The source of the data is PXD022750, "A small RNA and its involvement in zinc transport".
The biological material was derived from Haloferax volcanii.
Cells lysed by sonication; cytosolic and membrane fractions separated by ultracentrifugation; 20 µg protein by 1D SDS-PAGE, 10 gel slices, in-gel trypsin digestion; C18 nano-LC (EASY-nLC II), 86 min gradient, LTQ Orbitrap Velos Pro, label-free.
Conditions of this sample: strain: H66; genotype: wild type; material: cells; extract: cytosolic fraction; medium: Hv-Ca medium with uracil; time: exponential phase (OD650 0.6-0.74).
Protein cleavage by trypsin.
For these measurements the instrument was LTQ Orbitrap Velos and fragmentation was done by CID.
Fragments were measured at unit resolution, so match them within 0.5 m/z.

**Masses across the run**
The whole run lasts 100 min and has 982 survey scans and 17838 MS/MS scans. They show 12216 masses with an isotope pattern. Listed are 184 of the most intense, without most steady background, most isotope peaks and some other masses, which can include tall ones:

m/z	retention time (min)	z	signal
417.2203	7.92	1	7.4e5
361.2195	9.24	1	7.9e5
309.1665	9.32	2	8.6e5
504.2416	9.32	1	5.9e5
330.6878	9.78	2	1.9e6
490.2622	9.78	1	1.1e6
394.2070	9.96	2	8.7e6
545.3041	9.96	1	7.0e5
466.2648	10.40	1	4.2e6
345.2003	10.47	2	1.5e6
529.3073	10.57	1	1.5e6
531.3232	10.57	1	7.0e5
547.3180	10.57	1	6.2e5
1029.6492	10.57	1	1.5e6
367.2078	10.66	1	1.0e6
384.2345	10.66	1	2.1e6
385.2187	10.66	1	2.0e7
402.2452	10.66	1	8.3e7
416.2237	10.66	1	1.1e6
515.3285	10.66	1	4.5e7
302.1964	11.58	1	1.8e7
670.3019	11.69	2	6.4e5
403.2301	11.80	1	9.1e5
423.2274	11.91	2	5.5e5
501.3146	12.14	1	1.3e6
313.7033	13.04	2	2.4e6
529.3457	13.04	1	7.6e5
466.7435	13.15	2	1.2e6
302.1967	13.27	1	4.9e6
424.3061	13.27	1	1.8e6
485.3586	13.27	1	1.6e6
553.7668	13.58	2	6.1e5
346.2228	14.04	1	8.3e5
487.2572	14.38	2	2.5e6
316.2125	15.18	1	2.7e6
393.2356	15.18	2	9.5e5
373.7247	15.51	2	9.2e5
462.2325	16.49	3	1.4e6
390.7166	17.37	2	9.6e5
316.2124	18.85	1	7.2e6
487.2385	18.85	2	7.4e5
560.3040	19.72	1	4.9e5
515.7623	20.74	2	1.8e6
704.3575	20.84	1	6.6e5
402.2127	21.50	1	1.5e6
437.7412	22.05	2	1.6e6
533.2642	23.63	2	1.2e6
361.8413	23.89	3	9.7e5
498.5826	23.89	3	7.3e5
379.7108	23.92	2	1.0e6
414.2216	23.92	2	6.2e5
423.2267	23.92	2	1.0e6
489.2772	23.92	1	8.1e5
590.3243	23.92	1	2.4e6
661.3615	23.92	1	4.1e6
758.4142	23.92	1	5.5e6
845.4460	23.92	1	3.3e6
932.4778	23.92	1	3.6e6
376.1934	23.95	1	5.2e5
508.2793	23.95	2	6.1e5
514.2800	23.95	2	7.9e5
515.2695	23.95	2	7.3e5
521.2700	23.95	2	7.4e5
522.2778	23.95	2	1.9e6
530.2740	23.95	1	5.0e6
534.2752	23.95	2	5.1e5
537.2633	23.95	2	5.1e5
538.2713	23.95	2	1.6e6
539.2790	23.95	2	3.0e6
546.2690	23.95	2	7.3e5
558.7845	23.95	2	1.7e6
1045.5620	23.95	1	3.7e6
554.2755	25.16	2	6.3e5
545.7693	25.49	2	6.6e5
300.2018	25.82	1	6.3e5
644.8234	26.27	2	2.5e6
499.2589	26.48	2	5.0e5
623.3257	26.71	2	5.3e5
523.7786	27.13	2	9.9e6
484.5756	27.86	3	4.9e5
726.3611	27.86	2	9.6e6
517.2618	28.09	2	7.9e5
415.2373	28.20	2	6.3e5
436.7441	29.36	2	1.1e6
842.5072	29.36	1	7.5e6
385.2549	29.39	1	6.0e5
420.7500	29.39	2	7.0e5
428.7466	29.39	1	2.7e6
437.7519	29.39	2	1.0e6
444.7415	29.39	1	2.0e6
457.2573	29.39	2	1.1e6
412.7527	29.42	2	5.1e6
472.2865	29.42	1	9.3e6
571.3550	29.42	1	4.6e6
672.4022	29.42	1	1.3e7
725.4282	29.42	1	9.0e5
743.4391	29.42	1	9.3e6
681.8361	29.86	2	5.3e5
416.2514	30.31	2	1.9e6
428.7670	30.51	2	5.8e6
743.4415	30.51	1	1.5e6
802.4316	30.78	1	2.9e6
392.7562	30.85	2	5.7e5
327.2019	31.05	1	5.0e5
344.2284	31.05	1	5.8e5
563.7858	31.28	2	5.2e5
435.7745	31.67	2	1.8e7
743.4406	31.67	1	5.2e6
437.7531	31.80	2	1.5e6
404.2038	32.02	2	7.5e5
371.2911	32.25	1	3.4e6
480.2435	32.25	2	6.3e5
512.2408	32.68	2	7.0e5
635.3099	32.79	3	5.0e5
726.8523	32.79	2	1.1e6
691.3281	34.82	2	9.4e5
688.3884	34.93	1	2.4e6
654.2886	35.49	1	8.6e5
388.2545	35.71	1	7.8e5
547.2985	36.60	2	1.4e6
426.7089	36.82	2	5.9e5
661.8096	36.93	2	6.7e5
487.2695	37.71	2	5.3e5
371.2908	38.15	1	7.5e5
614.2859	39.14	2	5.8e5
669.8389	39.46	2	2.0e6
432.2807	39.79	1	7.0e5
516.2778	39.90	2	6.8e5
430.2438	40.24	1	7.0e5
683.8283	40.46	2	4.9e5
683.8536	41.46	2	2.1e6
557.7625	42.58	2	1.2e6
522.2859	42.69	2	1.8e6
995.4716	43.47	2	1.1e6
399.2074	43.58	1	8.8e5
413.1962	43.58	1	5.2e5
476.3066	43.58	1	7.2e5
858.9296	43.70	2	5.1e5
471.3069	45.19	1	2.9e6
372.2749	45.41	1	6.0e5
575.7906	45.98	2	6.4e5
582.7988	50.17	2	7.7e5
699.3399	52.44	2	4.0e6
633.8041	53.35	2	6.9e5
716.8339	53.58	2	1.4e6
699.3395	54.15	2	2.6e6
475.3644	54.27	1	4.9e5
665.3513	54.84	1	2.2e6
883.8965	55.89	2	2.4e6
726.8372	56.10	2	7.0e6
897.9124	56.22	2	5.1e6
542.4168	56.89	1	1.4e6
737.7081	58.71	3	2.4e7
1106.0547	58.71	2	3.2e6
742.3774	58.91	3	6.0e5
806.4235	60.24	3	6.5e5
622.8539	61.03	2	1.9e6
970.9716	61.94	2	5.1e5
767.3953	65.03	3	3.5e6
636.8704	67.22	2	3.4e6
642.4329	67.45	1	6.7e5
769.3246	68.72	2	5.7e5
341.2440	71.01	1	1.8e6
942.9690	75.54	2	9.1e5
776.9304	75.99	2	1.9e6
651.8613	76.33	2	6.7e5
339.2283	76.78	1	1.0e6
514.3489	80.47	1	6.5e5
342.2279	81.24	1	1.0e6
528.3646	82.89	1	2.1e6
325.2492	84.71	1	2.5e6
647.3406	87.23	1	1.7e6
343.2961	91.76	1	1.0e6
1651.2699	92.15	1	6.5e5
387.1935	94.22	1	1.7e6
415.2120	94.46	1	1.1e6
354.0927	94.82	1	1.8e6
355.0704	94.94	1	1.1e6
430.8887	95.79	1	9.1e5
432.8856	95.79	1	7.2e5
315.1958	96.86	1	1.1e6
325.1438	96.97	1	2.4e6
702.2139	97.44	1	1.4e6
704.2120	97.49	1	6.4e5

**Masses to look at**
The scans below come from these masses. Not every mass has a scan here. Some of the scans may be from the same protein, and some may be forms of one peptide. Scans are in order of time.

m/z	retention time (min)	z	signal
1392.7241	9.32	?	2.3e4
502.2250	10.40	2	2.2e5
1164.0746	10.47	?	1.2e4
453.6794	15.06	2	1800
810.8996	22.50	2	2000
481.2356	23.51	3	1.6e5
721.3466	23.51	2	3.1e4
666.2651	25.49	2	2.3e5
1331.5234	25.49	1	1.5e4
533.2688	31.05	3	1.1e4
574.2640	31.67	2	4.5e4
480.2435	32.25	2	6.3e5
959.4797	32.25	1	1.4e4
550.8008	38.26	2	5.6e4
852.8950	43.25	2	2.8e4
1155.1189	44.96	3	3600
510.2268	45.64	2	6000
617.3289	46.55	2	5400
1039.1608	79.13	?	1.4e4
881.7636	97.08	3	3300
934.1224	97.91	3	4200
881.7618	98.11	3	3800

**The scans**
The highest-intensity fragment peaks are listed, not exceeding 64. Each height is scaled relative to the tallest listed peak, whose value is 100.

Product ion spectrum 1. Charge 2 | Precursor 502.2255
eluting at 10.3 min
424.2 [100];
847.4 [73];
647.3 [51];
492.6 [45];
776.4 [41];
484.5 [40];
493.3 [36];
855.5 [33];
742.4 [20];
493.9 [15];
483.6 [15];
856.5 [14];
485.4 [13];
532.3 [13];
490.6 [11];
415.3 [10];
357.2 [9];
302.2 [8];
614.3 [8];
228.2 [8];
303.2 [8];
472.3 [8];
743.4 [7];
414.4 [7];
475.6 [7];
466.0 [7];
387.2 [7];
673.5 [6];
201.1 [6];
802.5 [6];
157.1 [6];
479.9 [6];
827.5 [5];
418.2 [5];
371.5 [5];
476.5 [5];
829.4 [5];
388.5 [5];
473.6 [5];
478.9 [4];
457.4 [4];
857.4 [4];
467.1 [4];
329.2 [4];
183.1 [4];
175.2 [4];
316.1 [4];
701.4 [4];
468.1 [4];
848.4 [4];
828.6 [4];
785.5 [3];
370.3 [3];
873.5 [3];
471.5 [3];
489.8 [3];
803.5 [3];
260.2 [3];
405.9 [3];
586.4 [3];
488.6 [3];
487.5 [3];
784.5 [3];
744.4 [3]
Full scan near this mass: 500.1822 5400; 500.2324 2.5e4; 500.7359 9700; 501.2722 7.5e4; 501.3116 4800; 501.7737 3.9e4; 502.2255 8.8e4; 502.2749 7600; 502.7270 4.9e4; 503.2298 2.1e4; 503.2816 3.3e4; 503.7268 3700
Fragment annotation: y1 (175.2), b3 (228.2), y3 (303.2), a4 (329.2), b4 (357.2), y8-H2O++ (415.3), y4 (418.2), y8++ (424.2), b5 (472.3), parent-H2O++ (493.3), y5 (532.3), b6 (586.4), y6 (647.3), b7 (701.4), y7 (776.4), y8 (847.4), y8 13C (848.4)
Best candidate: GVAEDNDGAR (high, 99%)
Source protein: DUF92 domain-containing protein (FQA18_11150, A0A558G9Z2)

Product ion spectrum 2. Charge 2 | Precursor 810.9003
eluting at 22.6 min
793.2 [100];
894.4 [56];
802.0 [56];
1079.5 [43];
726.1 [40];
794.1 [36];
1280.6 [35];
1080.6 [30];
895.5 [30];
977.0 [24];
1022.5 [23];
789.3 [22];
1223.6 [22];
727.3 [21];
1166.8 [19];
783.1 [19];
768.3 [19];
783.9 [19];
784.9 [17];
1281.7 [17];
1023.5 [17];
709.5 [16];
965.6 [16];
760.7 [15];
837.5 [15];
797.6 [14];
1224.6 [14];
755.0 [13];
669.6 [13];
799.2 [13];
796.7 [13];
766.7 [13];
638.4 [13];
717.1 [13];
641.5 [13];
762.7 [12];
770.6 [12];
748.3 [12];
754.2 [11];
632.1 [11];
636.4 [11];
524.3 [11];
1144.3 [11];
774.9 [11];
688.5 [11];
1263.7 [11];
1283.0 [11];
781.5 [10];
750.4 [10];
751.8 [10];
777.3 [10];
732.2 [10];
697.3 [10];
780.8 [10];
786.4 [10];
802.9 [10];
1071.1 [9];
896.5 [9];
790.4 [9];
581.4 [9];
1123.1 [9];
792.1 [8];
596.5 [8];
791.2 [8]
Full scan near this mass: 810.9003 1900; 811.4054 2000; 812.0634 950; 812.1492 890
Fragment annotation: b7-H2O (524.3), y6 (636.4), b9-H2O (638.4), y16++ (697.3), y17++ (726.1), y7 (750.4), parent-H2O++ (802.0), y8 (837.5), y9 (894.4), y9 13C (895.5), y10 (965.6), y11 (1022.5), y11 13C (1023.5), y12 (1079.5), y12 13C (1080.6), y14 (1223.6), y14 13C (1224.6), y15 (1280.6), y15 13C (1281.7)
Best candidate: IGGLGGSGGAGSNTGTTTR (high, 99%)
Source protein: Uncharacterized protein (JK351_10455, A0A8T5CBN0)

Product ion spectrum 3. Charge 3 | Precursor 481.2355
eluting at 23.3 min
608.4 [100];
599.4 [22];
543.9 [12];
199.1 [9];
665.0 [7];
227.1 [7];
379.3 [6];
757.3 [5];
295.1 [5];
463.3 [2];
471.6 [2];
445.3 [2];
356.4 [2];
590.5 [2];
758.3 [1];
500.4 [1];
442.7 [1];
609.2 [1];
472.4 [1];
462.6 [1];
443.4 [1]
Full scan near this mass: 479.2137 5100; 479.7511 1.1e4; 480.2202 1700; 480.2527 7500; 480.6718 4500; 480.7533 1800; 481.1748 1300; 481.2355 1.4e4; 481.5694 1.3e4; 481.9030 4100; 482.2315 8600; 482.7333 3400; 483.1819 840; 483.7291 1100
Fragment annotation: a2 (199.1), b2 (227.1), y10++ (543.9), y11-H2O++ (599.4), y11++ (608.4), y12++ (665.0)
Best candidate: LIESDGDTEAVHR (fairly high, 90%)
Source protein: Divalent metal cation transporter (mntH, A0A6C0V0V7)

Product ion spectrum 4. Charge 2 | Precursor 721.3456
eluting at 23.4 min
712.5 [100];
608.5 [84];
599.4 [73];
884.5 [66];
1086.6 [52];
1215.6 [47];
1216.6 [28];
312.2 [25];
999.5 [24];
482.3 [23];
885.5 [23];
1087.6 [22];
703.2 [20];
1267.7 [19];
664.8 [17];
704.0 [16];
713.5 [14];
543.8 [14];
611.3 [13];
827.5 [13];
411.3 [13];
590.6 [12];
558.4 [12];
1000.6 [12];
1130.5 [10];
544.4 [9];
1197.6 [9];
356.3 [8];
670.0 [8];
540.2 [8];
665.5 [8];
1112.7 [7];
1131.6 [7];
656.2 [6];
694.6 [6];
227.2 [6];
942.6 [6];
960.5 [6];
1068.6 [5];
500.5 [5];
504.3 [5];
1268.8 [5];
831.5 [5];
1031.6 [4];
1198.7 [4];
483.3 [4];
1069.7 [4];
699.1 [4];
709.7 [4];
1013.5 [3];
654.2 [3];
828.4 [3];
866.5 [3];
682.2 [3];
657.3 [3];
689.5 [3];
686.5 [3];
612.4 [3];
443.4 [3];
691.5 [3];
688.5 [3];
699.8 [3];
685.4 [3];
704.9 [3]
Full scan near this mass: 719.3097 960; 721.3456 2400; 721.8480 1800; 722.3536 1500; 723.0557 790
The same neutral mass as scan 3, at another charge and at about the same time. Shared peaks include that scan's b2, y10++, y11++ and y12++.
Fragment annotation: b2 (227.2), y2 (312.2), b3 (356.3), y3 (411.3), b4 (443.4), y4 (482.3), y4 13C (483.3), y9++ (500.5), y10++ (543.8), b5 (558.4), y11-H2O++ (599.4), y11++ (608.5), y5 (611.3), y5 13C (612.4), y12++ (664.8), y6-H2O (694.6), y7 (827.5), y7 13C (828.4), b8 (831.5), y8-H2O (866.5), y8 (884.5), y8 13C (885.5), b9-H2O (942.6), b9 (960.5), y9 (999.5), y9 13C (1000.6), b10-H2O (1013.5), b10 (1031.6), y10-H2O (1068.6), y10-H2O 13C (1069.7), y10 (1086.6), y10 13C (1087.6), b11-H2O (1112.7), b11 (1130.5), b11 13C (1131.6), y11-H2O (1197.6), y11-H2O 13C (1198.7), y11 (1215.6), y11 13C (1216.6), b12 (1267.7), b12 13C (1268.8)
Best candidate: LIESDGDTEAVHR (fairly high, 90%)
Source protein: Divalent metal cation transporter (mntH, A0A6C0V0V7)

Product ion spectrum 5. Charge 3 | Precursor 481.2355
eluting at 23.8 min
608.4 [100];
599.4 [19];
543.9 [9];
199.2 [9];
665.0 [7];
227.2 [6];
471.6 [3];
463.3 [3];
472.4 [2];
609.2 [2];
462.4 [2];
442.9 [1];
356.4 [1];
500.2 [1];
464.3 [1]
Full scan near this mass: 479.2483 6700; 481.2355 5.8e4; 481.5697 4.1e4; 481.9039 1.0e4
Same precursor as scan 3 and at about the same time. Shared peaks include scan 3's b2, y10++, y11++ and y12++.
Fragment annotation: a2 (199.2), b2 (227.2), b9-H2O++ (471.6), y10++ (543.9), y11-H2O++ (599.4), y11++ (608.4), y12++ (665.0)
Best candidate: LIESDGDTEAVHR (fairly high, 90%)
Source protein: Divalent metal cation transporter (mntH, A0A6C0V0V7)

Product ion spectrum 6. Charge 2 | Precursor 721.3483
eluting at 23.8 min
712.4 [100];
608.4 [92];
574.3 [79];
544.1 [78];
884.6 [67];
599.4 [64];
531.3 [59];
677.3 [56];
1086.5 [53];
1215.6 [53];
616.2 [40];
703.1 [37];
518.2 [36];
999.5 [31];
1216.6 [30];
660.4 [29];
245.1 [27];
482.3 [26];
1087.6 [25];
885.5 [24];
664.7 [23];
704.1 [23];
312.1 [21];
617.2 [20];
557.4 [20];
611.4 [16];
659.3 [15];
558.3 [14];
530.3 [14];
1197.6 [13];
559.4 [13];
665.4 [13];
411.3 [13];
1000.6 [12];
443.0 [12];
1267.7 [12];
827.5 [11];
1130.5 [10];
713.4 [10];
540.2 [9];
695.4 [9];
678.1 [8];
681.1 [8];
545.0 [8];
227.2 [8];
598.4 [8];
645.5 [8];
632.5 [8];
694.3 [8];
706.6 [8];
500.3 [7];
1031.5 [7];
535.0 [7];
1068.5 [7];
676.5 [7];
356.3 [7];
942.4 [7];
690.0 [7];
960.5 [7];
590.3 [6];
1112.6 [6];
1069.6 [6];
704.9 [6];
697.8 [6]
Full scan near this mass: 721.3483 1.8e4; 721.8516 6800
The same neutral mass as scan 3, in a different charge state and at about the same time. The peaks in common include that scan's b2, y10++ and y11++.
Fragment annotation: b2 (227.2), y2 (312.1), b3 (356.3), y3 (411.3), y8++ (443.0), y4 (482.3), y9++ (500.3), a5 (530.3), y10-H2O++ (535.0), b5-H2O (540.2), y10++ (544.1), y11++ (608.4), y5 (611.4), y6-H2O (694.3), y6-NH3 (695.4), y7 (827.5), y8 (884.6), y8 13C (885.5), b9-H2O (942.4), b9 (960.5), y9 (999.5), y9 13C (1000.6), b10 (1031.5), y10-H2O (1068.5), y10 (1086.5), y10 13C (1087.6), b11-H2O (1112.6), b11 (1130.5), y11-H2O (1197.6), y11 (1215.6), y11 13C (1216.6), b12 (1267.7)
Best candidate: LIESDGDTEAVHR (high, 99%)
Source protein: Divalent metal cation transporter (mntH, A0A6C0V0V7)

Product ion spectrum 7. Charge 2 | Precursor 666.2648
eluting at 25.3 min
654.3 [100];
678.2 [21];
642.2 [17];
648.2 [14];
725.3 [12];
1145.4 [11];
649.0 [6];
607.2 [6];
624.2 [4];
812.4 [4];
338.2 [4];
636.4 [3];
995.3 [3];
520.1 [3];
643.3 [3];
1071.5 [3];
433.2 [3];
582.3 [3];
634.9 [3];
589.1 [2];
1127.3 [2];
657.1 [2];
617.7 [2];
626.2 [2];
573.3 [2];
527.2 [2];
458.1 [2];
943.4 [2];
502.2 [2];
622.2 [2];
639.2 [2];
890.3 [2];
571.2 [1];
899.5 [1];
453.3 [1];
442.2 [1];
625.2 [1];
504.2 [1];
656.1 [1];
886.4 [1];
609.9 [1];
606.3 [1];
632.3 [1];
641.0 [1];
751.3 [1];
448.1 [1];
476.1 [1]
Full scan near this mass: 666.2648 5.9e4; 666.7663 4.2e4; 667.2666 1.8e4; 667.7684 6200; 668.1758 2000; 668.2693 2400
Fragment annotation: b4 (433.2), y5 (442.2), b5 (520.1), b6-H2O (589.1), b6 (607.2), y7-H2O (636.4), y7 (654.3), b7 (678.2), y8 (725.3), y9 (812.4), b9 (890.3), b12-H2O (1127.3), b12 (1145.4)
Best candidate: SDDDSSAPDGPTPA (fairly high, 90%)
Source protein: Uncharacterized protein (JK351_10455, A0A8T5CBN0)

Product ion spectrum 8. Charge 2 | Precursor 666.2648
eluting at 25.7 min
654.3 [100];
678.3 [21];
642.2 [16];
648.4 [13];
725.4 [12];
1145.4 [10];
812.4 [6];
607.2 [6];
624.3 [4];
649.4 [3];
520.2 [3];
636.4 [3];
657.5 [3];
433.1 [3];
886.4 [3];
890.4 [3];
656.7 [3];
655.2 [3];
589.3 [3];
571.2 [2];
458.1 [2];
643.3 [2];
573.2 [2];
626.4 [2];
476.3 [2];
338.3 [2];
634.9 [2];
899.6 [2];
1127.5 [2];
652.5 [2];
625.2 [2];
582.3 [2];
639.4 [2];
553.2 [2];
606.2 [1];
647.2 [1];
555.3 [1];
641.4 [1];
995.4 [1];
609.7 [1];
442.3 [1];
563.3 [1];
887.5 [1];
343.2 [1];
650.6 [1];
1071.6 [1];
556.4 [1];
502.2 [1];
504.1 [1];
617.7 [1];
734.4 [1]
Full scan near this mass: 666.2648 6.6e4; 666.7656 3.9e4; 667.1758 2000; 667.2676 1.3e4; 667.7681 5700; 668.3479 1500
Same precursor as scan 7 and at about the same time. The peaks in common include scan 7's b5, b6, b7, b9, b12, y7, y8 and y9.
Fragment annotation: b4 (433.1), b5 (520.2), b6-H2O (589.3), b6 (607.2), y7-H2O (636.4), y7 (654.3), y7 13C (655.2), parent-H2O++ (657.5), b7 (678.3), y8 (725.4), y9 (812.4), b9 (890.4), b12 (1145.4)
Best candidate: SDDDSSAPDGPTPA (fairly high, 90%)
Source protein: Uncharacterized protein (JK351_10455, A0A8T5CBN0)

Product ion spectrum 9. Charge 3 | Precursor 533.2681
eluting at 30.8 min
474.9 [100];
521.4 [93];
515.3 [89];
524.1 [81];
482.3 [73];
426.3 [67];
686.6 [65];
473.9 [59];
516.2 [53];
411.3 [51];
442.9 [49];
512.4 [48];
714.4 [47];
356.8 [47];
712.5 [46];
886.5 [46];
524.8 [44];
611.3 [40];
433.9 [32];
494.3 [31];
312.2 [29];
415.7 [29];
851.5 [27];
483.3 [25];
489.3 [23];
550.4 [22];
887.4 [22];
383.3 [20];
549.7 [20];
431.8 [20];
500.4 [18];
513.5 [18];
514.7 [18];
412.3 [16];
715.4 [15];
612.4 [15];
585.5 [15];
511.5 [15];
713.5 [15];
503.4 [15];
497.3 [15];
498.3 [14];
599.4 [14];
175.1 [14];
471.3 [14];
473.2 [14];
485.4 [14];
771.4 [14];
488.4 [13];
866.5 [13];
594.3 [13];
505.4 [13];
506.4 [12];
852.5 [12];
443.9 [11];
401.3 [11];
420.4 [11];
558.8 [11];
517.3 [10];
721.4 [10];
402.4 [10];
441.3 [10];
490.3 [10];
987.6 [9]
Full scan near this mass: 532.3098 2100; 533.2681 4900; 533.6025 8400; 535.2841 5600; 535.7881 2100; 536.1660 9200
Compared with scan 6, this peptide measures about 156.10 Da heavier. The peaks in common include that scan's y2, y3, y4, y5, y8++ and y9++. Shifted by that mass: that scan's b2 to 383.3 (b3 here), b3 to 512.4 (b4 here).
Fragment annotation: y1 (175.1), y2 (312.2), y6++ (356.8), b3 (383.3), y3 (411.3), y3 13C (412.3), y8++ (442.9), y4 (482.3), y4 13C (483.3), b9-H2O++ (485.4), b9++ or b4-H2O (494.3), y9++ (500.4), b4 (512.4), b4 13C (513.5), b10++ (558.8), b11-H2O++ (585.5), b11++ or y5-NH3 (594.3), b5 (599.4), y5 (611.3), y5 13C (612.4), y6 (712.5), y6 13C (713.5), b6 (714.4), b6 13C (715.4), y13++ (721.4), b7 (771.4), y8-H2O (866.5), b8 (886.5), b8 13C (887.4), b9 (987.6)
Best candidate: RLIESDGDTEAVHR (high, 99%)
Source protein: Divalent metal cation transporter (mntH, A0A6C0V0V7)

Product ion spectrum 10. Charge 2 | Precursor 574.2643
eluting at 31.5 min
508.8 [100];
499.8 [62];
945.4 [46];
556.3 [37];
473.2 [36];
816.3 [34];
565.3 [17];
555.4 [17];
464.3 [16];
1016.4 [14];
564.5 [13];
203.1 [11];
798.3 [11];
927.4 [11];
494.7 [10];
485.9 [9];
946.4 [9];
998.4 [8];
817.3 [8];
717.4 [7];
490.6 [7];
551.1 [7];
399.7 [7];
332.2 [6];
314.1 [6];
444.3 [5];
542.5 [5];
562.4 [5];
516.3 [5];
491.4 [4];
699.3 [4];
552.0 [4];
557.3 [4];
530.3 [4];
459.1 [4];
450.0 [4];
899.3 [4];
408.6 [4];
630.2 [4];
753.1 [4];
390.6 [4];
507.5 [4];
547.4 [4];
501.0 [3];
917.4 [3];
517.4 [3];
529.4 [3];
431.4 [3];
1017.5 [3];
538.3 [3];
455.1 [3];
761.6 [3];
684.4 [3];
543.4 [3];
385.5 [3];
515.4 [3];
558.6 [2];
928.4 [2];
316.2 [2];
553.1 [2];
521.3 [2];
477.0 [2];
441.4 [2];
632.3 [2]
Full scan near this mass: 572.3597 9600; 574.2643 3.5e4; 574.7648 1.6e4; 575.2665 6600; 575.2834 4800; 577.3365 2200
Fragment annotation: y2 (203.1), y3-H2O (314.1), y3 (332.2), b9-H2O++ (464.3), b9++ (473.2), b10++ (508.8), b4 (516.3), b5-H2O (555.4), parent-H2O++ (565.3), b6 (630.2), y7 (632.3), b7-H2O (699.3), b7 (717.4), b8-H2O (798.3), b8 (816.3), b8 13C (817.3), a9 (917.4), b9-H2O (927.4), b9 (945.4), b9 13C (946.4), b10-H2O (998.4), b10 (1016.4), b10 13C (1017.5)
Best candidate: ERDDGGSVEAL (high, 99%)
Source protein: TIGR00296 family protein (FQA18_11475, A0A6C0UYG2)

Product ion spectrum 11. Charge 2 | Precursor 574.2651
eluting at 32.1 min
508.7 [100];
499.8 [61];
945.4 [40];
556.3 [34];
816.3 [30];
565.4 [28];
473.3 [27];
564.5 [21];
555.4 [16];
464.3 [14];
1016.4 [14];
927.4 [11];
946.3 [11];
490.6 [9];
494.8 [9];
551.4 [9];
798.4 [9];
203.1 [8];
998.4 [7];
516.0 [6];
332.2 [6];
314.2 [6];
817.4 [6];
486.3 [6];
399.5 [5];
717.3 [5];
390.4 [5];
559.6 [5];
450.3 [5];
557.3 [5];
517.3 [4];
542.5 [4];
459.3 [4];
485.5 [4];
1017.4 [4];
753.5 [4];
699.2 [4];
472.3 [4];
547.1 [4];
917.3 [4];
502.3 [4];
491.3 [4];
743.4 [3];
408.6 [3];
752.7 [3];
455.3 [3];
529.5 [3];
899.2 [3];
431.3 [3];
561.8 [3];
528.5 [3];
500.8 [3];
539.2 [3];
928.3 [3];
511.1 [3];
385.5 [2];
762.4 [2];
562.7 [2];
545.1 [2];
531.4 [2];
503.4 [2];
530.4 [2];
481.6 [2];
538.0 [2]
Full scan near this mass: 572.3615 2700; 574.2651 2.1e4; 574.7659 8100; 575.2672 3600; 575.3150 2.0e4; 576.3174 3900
Same precursor as scan 10. Recurring here: scan 10's b7, b8, b9, b9++, b10, b10++, y2 and y3.
Fragment annotation: y2 (203.1), y3-H2O (314.2), y3 (332.2), y4 (431.3), b9-H2O++ (464.3), b9++ (473.3), b10-H2O++ (499.8), b10++ (508.7), parent-H2O++ (565.4), b7-H2O (699.2), b7 (717.3), b8-H2O (798.4), b8 (816.3), b8 13C (817.4), a9 (917.3), b9-H2O (927.4), b9 (945.4), b9 13C (946.3), b10-H2O (998.4), b10 (1016.4), b10 13C (1017.4)
Best candidate: ERDDGGSVEAL (high, 99%)
Source protein: TIGR00296 family protein (FQA18_11475, A0A6C0UYG2)

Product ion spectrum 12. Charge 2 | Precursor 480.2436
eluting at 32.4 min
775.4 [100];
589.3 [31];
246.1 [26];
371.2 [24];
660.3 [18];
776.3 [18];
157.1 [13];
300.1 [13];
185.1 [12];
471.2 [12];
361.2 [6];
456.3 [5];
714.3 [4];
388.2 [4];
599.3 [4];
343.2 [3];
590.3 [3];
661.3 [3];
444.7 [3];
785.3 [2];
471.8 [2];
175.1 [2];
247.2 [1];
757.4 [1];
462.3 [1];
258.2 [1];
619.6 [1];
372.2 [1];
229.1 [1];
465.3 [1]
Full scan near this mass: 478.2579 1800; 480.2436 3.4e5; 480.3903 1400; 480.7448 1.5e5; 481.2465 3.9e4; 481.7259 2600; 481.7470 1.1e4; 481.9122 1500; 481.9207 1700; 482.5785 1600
Fragment annotation: a2 or y1-H2O (157.1), y1 (175.1), b2 (185.1), y2 (246.1), b3 (300.1), y3 (361.2), b4 (371.2), b4 13C (372.2), y7++ (388.2), y8++ (444.7), a5 (456.3), parent-H2O++ (471.2), y5 (589.3), y5 13C (590.3), b6 (599.3), y6 (660.3), y6 13C (661.3), b7 (714.3), y7 (775.4), y7 13C (776.3), b8 (785.3)
Best candidate: AIDALDDAR (high, 99%)
Source protein: Uncharacterized protein (JK351_10455, A0A8T5CBN0)

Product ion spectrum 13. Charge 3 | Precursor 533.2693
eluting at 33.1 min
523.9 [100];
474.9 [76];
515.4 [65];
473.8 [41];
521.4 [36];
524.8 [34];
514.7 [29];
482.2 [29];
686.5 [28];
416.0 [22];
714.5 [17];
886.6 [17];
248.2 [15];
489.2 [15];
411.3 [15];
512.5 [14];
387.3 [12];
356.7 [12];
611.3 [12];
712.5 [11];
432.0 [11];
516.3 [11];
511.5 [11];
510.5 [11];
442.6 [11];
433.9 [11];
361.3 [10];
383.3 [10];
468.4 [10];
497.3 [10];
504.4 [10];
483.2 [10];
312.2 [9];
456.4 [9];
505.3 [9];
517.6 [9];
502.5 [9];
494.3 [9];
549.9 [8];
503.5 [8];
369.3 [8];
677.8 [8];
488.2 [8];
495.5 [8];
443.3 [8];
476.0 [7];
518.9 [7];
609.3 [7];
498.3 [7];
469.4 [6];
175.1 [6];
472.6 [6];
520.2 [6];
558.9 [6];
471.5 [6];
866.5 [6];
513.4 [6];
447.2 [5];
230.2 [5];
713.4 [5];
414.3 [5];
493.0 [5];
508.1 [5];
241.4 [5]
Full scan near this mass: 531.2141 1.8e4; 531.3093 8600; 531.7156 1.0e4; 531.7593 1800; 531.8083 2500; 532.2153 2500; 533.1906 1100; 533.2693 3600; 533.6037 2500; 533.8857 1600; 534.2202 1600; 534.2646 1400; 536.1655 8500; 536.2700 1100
Same precursor as scan 9, but 2 min later. Recurring here: that scan's b10++, y1, y2, y3, y4, y5, y6++ and y8++.
Fragment annotation: y1 (175.1), y2 (312.2), y6++ (356.7), b3 (383.3), y3 (411.3), y7++ (414.3), y8-H2O++ (433.9), y8++ (442.6), y4 (482.2), y4 13C (483.2), b9++ or b4-H2O (494.3), b4 (512.5), b4 13C (513.4), b10-H2O++ (549.9), b10++ (558.9), y5 (611.3), y6 or b13++ (712.5), b6 (714.5), b8 (886.6)
Best candidate: RLIESDGDTEAVHR (high, 99%)
Source protein: Divalent metal cation transporter (mntH, A0A6C0V0V7)

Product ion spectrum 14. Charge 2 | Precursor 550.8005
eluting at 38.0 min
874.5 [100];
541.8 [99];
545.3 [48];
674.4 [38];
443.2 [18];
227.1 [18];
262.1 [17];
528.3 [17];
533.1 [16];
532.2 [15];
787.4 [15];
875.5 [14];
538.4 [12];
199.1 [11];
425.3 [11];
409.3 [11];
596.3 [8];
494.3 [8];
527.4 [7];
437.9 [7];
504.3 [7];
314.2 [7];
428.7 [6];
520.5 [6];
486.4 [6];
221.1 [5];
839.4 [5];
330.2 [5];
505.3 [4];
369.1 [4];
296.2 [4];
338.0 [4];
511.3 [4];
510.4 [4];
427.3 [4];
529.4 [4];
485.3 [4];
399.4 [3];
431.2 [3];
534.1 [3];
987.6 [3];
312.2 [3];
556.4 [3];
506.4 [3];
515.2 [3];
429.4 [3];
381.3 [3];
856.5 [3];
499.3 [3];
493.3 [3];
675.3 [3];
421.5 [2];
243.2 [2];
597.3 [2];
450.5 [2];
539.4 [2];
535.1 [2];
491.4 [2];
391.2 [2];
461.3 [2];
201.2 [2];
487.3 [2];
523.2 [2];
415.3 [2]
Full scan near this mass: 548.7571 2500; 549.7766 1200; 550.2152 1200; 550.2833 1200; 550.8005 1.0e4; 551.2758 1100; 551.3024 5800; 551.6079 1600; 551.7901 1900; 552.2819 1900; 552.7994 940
Fragment annotation: a2 (199.1), b2 (227.1), y2 (262.1), b3-H2O (296.2), b3 (314.2), y3 (391.2), a4 (399.4), b4-H2O (409.3), b4 (427.3), y4-NH3 (431.2), y8++ (437.9), y9++ (494.3), a5 or y5-NH3 (528.3), b5-H2O (538.4), b5-H2O 13C (539.4), parent-H2O++ (541.8), y5 (545.3), b5 (556.4), y6 (674.4), y6 13C (675.3), y7 (787.4), b8 (839.4), y8-H2O (856.5), y8 (874.5), y8 13C (875.5), y9 (987.6)
Best candidate: ILSLEPGESR (high, 99%)
Source protein: Lipoprotein (JK351_15395, A0A8T5D406)

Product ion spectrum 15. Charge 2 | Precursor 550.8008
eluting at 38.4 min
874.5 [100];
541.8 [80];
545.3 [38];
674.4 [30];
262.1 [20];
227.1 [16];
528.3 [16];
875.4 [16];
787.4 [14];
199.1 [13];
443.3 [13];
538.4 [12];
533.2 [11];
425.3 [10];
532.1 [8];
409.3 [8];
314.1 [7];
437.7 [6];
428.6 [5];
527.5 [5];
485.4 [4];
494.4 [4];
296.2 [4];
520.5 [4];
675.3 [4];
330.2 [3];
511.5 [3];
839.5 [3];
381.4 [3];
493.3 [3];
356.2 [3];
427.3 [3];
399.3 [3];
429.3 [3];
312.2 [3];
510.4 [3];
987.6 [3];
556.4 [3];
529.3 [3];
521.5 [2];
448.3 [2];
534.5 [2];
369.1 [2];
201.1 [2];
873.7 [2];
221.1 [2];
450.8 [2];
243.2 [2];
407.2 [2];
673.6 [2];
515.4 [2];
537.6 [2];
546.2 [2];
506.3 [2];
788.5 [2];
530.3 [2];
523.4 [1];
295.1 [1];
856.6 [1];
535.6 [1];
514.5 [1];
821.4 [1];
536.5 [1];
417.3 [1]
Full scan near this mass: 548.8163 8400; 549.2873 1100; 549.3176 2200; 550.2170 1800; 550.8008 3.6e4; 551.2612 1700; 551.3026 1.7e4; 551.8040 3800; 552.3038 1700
Same precursor as scan 14 and at about the same time. The peaks in common include that scan's y2, y5, y6, y7, y8, y8++, y9 and y9++.
Fragment annotation: a2 (199.1), b2 (227.1), y2 (262.1), b3-H2O (296.2), b3 (314.1), a4 (399.3), b4-H2O (409.3), b4 (427.3), y8++ (437.7), y4 (448.3), y9++ (494.4), a5 or y5-NH3 (528.3), b5-H2O (538.4), parent-H2O++ (541.8), y5 (545.3), y5 13C (546.2), b5 (556.4), y6 (674.4), y6 13C (675.3), y7 (787.4), y7 13C (788.5), b8 (839.5), y8 (874.5), y8 13C (875.4), y9 (987.6)
Best candidate: ILSLEPGESR (high, 99%)
Source protein: Lipoprotein (JK351_15395, A0A8T5D406)

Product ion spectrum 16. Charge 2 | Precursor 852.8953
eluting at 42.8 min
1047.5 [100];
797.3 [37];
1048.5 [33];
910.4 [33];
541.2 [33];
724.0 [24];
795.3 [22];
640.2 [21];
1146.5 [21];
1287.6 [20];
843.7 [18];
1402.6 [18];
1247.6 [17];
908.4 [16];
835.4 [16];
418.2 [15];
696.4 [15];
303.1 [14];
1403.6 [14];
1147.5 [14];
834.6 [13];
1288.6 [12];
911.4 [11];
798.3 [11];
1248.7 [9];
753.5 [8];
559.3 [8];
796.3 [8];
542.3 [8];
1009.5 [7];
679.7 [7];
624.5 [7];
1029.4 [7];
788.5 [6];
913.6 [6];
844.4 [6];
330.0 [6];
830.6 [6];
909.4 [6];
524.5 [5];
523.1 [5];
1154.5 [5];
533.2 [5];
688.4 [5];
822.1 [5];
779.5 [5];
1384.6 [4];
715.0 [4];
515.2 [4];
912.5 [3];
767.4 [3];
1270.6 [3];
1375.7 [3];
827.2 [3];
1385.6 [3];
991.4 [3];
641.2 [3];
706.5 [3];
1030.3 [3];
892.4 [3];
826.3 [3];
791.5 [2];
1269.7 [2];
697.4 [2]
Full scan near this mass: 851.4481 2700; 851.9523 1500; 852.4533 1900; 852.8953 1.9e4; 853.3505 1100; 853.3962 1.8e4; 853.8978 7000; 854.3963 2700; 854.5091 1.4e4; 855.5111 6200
Fragment annotation: y3 (303.1), b3 (330.0), y4 (418.2), y5-H2O (515.2), y5 (533.2), b5-H2O (541.2), b5 (559.3), y11++ (624.5), b6-H2O (640.2), y12++ (688.4), y6 (696.4), y6 13C (697.4), y13++ (724.0), a7 (767.4), y14++ (788.5), b7 (795.3), b7 13C (796.3), y7 (797.3), y7 13C (798.3), parent-H2O++ (843.7), y8-H2O (892.4), b8 (908.4), b8 13C (909.4), y8 (910.4), y8 13C (911.4), b9-H2O (991.4), b9 (1009.5), y9-H2O (1029.4), y9 (1047.5), y9 13C (1048.5), y10 (1146.5), y10 13C (1147.5), b10-H2O (1154.5), y11 (1247.6), y11 13C (1248.7), b11-NH3 (1270.6), b11 (1287.6), b11 13C (1288.6), y12 (1375.7), b12-H2O (1384.6), b12 (1402.6), b12 13C (1403.6)
Best candidate: (ac)-SEAQTVHLTYDDGAR (high, 99%)
Source protein: TIGR00296 family protein (FQA18_11475, A0A6C0UYG2)

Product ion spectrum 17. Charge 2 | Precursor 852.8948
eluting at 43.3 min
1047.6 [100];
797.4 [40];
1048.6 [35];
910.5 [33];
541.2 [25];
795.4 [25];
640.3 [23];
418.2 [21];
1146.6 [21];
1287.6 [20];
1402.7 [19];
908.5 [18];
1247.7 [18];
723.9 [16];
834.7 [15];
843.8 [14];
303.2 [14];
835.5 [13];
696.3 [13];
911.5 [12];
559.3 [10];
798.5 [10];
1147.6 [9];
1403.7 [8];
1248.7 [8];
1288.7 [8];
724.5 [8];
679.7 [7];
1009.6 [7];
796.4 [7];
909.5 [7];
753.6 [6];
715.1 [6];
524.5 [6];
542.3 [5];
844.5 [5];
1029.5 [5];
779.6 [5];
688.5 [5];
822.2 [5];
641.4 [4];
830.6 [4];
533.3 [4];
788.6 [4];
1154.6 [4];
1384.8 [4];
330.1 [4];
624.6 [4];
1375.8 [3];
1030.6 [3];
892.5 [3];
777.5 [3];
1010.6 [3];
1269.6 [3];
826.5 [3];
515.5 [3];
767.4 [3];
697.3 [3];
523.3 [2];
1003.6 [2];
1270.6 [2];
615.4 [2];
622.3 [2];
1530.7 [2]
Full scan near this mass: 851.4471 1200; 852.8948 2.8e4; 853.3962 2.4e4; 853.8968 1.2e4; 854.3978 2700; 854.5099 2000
Same precursor as scan 16 and at about the same time. The peaks in common include that scan's y9, y10, y11, y11++, y12, y12++, y13++ and y14++.
Fragment annotation: y3 (303.2), b3 (330.1), y4 (418.2), y9++ (524.5), y5 (533.3), b5-H2O (541.2), b5 (559.3), y11++ (624.6), b6-H2O (640.3), y12++ (688.5), y6 (696.3), y6 13C (697.3), y13++ (723.9), a7 (767.4), b7-H2O (777.5), y14++ (788.6), b7 (795.4), b7 13C (796.4), y7 (797.4), y7 13C (798.5), parent-H2O++ (843.8), y8-H2O (892.5), b8 (908.5), b8 13C (909.5), y8 (910.5), y8 13C (911.5), b9 (1009.6), b9 13C (1010.6), y9-H2O (1029.5), y9-H2O 13C (1030.6), y9 (1047.6), y9 13C (1048.6), y10 (1146.6), y10 13C (1147.6), b10-H2O (1154.6), y11 (1247.7), y11 13C (1248.7), b11-H2O (1269.6), b11 (1287.6), b11 13C (1288.7), y12 (1375.8), b12-H2O (1384.8), b12 (1402.7), b12 13C (1403.7), b14 (1530.7)
Best candidate: (ac)-SEAQTVHLTYDDGAR (high, 99%)
Source protein: TIGR00296 family protein (FQA18_11475, A0A6C0UYG2)

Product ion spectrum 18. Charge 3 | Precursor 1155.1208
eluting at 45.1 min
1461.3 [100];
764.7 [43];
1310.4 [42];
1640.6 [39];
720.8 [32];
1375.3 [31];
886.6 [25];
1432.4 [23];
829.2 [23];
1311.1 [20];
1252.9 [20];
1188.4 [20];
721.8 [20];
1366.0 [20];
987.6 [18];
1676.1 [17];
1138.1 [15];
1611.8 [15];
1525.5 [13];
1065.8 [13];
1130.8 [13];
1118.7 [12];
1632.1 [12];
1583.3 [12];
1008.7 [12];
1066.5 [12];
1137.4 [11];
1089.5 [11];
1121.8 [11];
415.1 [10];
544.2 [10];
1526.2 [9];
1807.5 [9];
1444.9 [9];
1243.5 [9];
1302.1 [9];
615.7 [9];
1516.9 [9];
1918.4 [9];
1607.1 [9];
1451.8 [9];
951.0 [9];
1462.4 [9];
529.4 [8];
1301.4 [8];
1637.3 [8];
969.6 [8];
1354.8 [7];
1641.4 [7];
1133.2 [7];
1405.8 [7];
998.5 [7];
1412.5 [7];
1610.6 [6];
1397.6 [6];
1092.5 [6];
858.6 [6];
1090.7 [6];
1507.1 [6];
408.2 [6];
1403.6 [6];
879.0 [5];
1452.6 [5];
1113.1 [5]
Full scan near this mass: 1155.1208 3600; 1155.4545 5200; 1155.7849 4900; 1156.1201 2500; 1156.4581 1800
Fragment annotation: b4 (415.1), y4 (529.4), b5 (544.2), y10++ (615.7), y12++ (720.8), y13++ (764.7), y14++ (829.2), y7 (858.6), y15++ (886.6), y16++ (951.0), y8-H2O (969.6), y8 (987.6), y17++ (1008.7), y18++ (1065.8), b10 (1089.5), y19++ (1130.8), y20++ (1188.4), y21-H2O++ (1243.5), y21++ (1252.9), y22++ (1310.4), y23-NH3++ or y23-H2O++ (1366.0), b25++ (1403.6), y24++ (1432.4), y25-H2O++ (1451.8), y26++ (1525.5), b28++ (1610.6), y28++ (1640.6), y29++ (1676.1), b16 (1807.5)
Best candidate: LADDEGDEDEDEDDEDESPLNEEAEEERPK (high, 99%)
Source protein: Phosphohydrolase (JK351_17465, A0A8T5CRG0)

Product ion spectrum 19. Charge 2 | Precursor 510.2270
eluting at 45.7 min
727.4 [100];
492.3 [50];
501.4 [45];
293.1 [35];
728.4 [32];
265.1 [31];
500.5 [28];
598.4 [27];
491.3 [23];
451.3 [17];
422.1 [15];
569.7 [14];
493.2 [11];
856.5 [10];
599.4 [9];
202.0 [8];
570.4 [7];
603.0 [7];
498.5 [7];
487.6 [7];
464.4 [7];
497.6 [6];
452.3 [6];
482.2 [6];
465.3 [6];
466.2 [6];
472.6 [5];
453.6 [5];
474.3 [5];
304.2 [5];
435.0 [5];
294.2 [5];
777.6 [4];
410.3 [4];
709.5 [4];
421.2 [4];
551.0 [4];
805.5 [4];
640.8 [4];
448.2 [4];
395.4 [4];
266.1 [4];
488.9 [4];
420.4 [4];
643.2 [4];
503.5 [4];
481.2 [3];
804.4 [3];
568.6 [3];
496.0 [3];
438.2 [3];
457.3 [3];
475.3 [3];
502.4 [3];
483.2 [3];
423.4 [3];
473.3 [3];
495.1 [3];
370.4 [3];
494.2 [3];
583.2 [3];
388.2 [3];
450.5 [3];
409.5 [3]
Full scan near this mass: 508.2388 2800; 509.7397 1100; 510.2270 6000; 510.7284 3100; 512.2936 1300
Fragment annotation: a2 (265.1), b2 (293.1), y2 (304.2), b3 (422.1), y3 (451.3), y3 13C (452.3), parent-H2O++ (501.4), y4 (598.4), y4 13C (599.4), y5 (727.4), y5 13C (728.4), y6 (856.5)
Best candidate: YEEFFER (high, 99%)
Source protein: Uncharacterized protein (JK351_12970, A0A8T5C5N6)

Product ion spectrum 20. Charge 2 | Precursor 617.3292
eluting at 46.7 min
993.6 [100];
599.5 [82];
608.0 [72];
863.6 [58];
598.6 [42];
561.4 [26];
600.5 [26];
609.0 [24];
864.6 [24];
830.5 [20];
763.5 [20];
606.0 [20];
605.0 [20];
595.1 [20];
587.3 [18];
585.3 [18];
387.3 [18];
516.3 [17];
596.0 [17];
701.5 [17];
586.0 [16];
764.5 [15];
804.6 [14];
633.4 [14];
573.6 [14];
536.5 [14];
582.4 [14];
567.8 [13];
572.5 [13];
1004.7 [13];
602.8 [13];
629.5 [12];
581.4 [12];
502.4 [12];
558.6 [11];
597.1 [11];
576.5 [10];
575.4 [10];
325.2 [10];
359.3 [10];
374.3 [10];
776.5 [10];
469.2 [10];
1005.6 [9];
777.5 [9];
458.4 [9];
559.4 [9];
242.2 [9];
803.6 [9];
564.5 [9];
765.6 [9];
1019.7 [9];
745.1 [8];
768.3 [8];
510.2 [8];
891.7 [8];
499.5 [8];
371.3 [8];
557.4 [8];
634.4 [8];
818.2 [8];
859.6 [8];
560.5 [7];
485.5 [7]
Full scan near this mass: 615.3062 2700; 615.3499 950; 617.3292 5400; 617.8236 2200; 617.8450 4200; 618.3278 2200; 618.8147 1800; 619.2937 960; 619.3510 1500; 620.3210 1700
Fragment annotation: b4 (371.3), y3 (387.3), y4-NH3 (499.5), y4 (516.3), y10++ (567.8), b6-H2O (587.3), parent-H2O++ (608.0), y5 (629.5), y6 (776.5), y7 (863.6), y7 13C (864.6), y9 (1019.7)
Best candidate: VN(deam)GVSM(ox)IELVR (high, 98%)
Source protein: Small ribosomal subunit protein uS12 (rps12, A0A558GC79)

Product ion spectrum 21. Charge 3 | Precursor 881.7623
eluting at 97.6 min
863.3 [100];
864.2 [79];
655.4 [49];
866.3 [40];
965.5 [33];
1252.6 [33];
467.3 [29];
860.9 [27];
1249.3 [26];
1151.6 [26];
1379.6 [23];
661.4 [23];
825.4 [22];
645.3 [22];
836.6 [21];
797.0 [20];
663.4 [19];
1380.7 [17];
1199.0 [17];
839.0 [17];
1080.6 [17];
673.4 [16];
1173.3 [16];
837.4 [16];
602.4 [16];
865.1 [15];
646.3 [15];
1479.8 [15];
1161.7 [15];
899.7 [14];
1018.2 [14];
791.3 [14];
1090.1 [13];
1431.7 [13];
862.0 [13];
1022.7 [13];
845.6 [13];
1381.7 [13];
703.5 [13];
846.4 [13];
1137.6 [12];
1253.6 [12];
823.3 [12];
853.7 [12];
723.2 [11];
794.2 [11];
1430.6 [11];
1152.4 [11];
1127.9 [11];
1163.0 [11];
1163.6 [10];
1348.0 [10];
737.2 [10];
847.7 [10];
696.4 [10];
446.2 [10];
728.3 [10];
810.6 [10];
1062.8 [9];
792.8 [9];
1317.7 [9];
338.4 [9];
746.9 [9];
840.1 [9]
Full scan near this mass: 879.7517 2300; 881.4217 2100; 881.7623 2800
Fragment annotation: b6 (661.4), y14++ or b13++ (746.9), y16++ (860.9), y8 (866.3), y9 (965.5), y10 (1080.6), y11 or b10 (1151.6), b21++ (1163.0), b23++ (1249.3), y13 or b12 (1379.6)
Best candidate: FADIDVFDVELDIADVDDFVAATK (fairly high, 90%)
Source protein: NADP-dependent malic enzyme (G3A49_15405, A0A6C0V011)

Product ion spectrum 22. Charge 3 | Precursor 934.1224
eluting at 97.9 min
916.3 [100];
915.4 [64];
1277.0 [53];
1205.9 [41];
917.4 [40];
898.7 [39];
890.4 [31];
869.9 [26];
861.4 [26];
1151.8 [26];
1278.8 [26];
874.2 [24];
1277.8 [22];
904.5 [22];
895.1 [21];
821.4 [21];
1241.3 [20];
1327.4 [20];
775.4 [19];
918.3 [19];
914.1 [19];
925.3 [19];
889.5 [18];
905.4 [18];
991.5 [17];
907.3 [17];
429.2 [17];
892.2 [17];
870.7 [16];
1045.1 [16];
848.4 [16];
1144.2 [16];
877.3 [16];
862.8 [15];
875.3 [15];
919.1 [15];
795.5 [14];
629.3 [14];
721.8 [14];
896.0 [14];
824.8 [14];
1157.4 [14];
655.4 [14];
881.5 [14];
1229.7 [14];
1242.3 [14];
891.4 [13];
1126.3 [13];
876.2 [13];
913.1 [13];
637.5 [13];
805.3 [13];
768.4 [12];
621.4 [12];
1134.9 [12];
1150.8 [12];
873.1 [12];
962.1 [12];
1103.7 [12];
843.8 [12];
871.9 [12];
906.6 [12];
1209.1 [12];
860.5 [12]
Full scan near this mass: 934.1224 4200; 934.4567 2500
Fragment annotation: no ion series assigned
Best candidate: not identified

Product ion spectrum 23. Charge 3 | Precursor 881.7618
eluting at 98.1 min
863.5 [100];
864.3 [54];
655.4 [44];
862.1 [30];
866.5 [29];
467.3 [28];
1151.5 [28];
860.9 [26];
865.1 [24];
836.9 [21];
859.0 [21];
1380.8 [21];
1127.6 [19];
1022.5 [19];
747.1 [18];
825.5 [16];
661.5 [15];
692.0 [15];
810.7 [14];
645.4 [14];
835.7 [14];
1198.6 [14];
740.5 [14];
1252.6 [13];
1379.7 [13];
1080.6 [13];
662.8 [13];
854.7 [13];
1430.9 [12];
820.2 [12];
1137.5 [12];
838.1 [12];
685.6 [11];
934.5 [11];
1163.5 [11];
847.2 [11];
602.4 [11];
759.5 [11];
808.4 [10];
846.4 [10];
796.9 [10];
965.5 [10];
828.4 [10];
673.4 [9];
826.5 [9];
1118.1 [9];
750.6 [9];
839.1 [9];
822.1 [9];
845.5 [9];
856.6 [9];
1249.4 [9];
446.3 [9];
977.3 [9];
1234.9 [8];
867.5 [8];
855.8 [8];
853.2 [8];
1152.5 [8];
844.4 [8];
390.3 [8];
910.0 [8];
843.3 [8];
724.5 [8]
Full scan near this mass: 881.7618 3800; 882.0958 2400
The same precursor as scan 21. Shared peaks include that scan's b6, b23++, y8, y9, y10 and y16++.
Fragment annotation: y4 (390.3), b6 (661.5), y14++ or b13++ (747.1), b7 (808.4), y16++ (860.9), y8 (866.5), y8 13C (867.5), y9 (965.5), b9 (1022.5), y10 (1080.6), b20++ (1127.6), b10 or y11 (1151.5), b21++ (1163.5), b22++ (1198.6), b23++ (1249.4), y13 or b12 (1379.7)
Best candidate: FADIDVFDVELDIADVDDFVAATK (fairly high, 90%)
Source protein: NADP-dependent malic enzyme (G3A49_15405, A0A6C0V011)

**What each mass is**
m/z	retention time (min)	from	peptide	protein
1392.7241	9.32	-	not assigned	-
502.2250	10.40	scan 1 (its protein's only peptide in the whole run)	GVAEDNDGAR	DUF92 domain-containing protein (A0A558G9Z2) (rests on one peptide)
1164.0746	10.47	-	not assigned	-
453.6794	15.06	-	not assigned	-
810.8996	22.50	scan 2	IGGLGGSGGAGSNTGTTTR	Uncharacterized protein (A0A8T5CBN0)
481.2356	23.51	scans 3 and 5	LIESDGDTEAVHR	mntH
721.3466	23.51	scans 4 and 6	LIESDGDTEAVHR	mntH
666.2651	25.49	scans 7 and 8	SDDDSSAPDGPTPA	Uncharacterized protein (A0A8T5CBN0)
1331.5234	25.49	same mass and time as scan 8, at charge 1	SDDDSSAPDGPTPA	Uncharacterized protein (A0A8T5CBN0)
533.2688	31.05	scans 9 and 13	RLIESDGDTEAVHR	mntH
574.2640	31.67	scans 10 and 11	ERDDGGSVEAL	TIGR00296 family protein (A0A6C0UYG2)
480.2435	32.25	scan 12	AIDALDDAR	Uncharacterized protein (A0A8T5CBN0)
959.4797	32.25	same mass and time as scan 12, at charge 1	AIDALDDAR	Uncharacterized protein (A0A8T5CBN0)
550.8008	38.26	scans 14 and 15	ILSLEPGESR	Lipoprotein (A0A8T5D406)
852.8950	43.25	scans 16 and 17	(ac)-SEAQTVHLTYDDGAR	TIGR00296 family protein (A0A6C0UYG2)
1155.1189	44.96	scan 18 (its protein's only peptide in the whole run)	LADDEGDEDEDEDDEDESPLNEEAEEERPK	Phosphohydrolase (A0A8T5CRG0) (rests on one peptide)
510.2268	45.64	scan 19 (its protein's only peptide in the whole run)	YEEFFER	Uncharacterized protein (A0A8T5C5N6) (rests on one peptide)
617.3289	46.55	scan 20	VN(deam)GVSM(ox)IELVR	rps12
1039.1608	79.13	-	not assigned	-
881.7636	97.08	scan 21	FADIDVFDVELDIADVDDFVAATK	NADP-dependent malic enzyme (A0A6C0V011)
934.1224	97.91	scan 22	not assigned	-
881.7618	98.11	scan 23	FADIDVFDVELDIADVDDFVAATK	NADP-dependent malic enzyme (A0A6C0V011)

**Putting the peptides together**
- Scans 2, 7, 8 and 12: 3 peptides of Uncharacterized protein (JK351_10455, A0A8T5CBN0). These scans cover residues 5-13, 38-56 and 332-345 of its 345 residues.
- Scans 3, 4, 5, 6, 9 and 13: 2 peptides of Divalent metal cation transporter (mntH, A0A6C0V0V7). These scans cover residues 218-231 of its 410 residues.
- Scans 10, 11, 16 and 17: 2 peptides of TIGR00296 family protein (FQA18_11475, A0A6C0UYG2). These scans cover residues 2-16 and 190-200 of its 200 residues.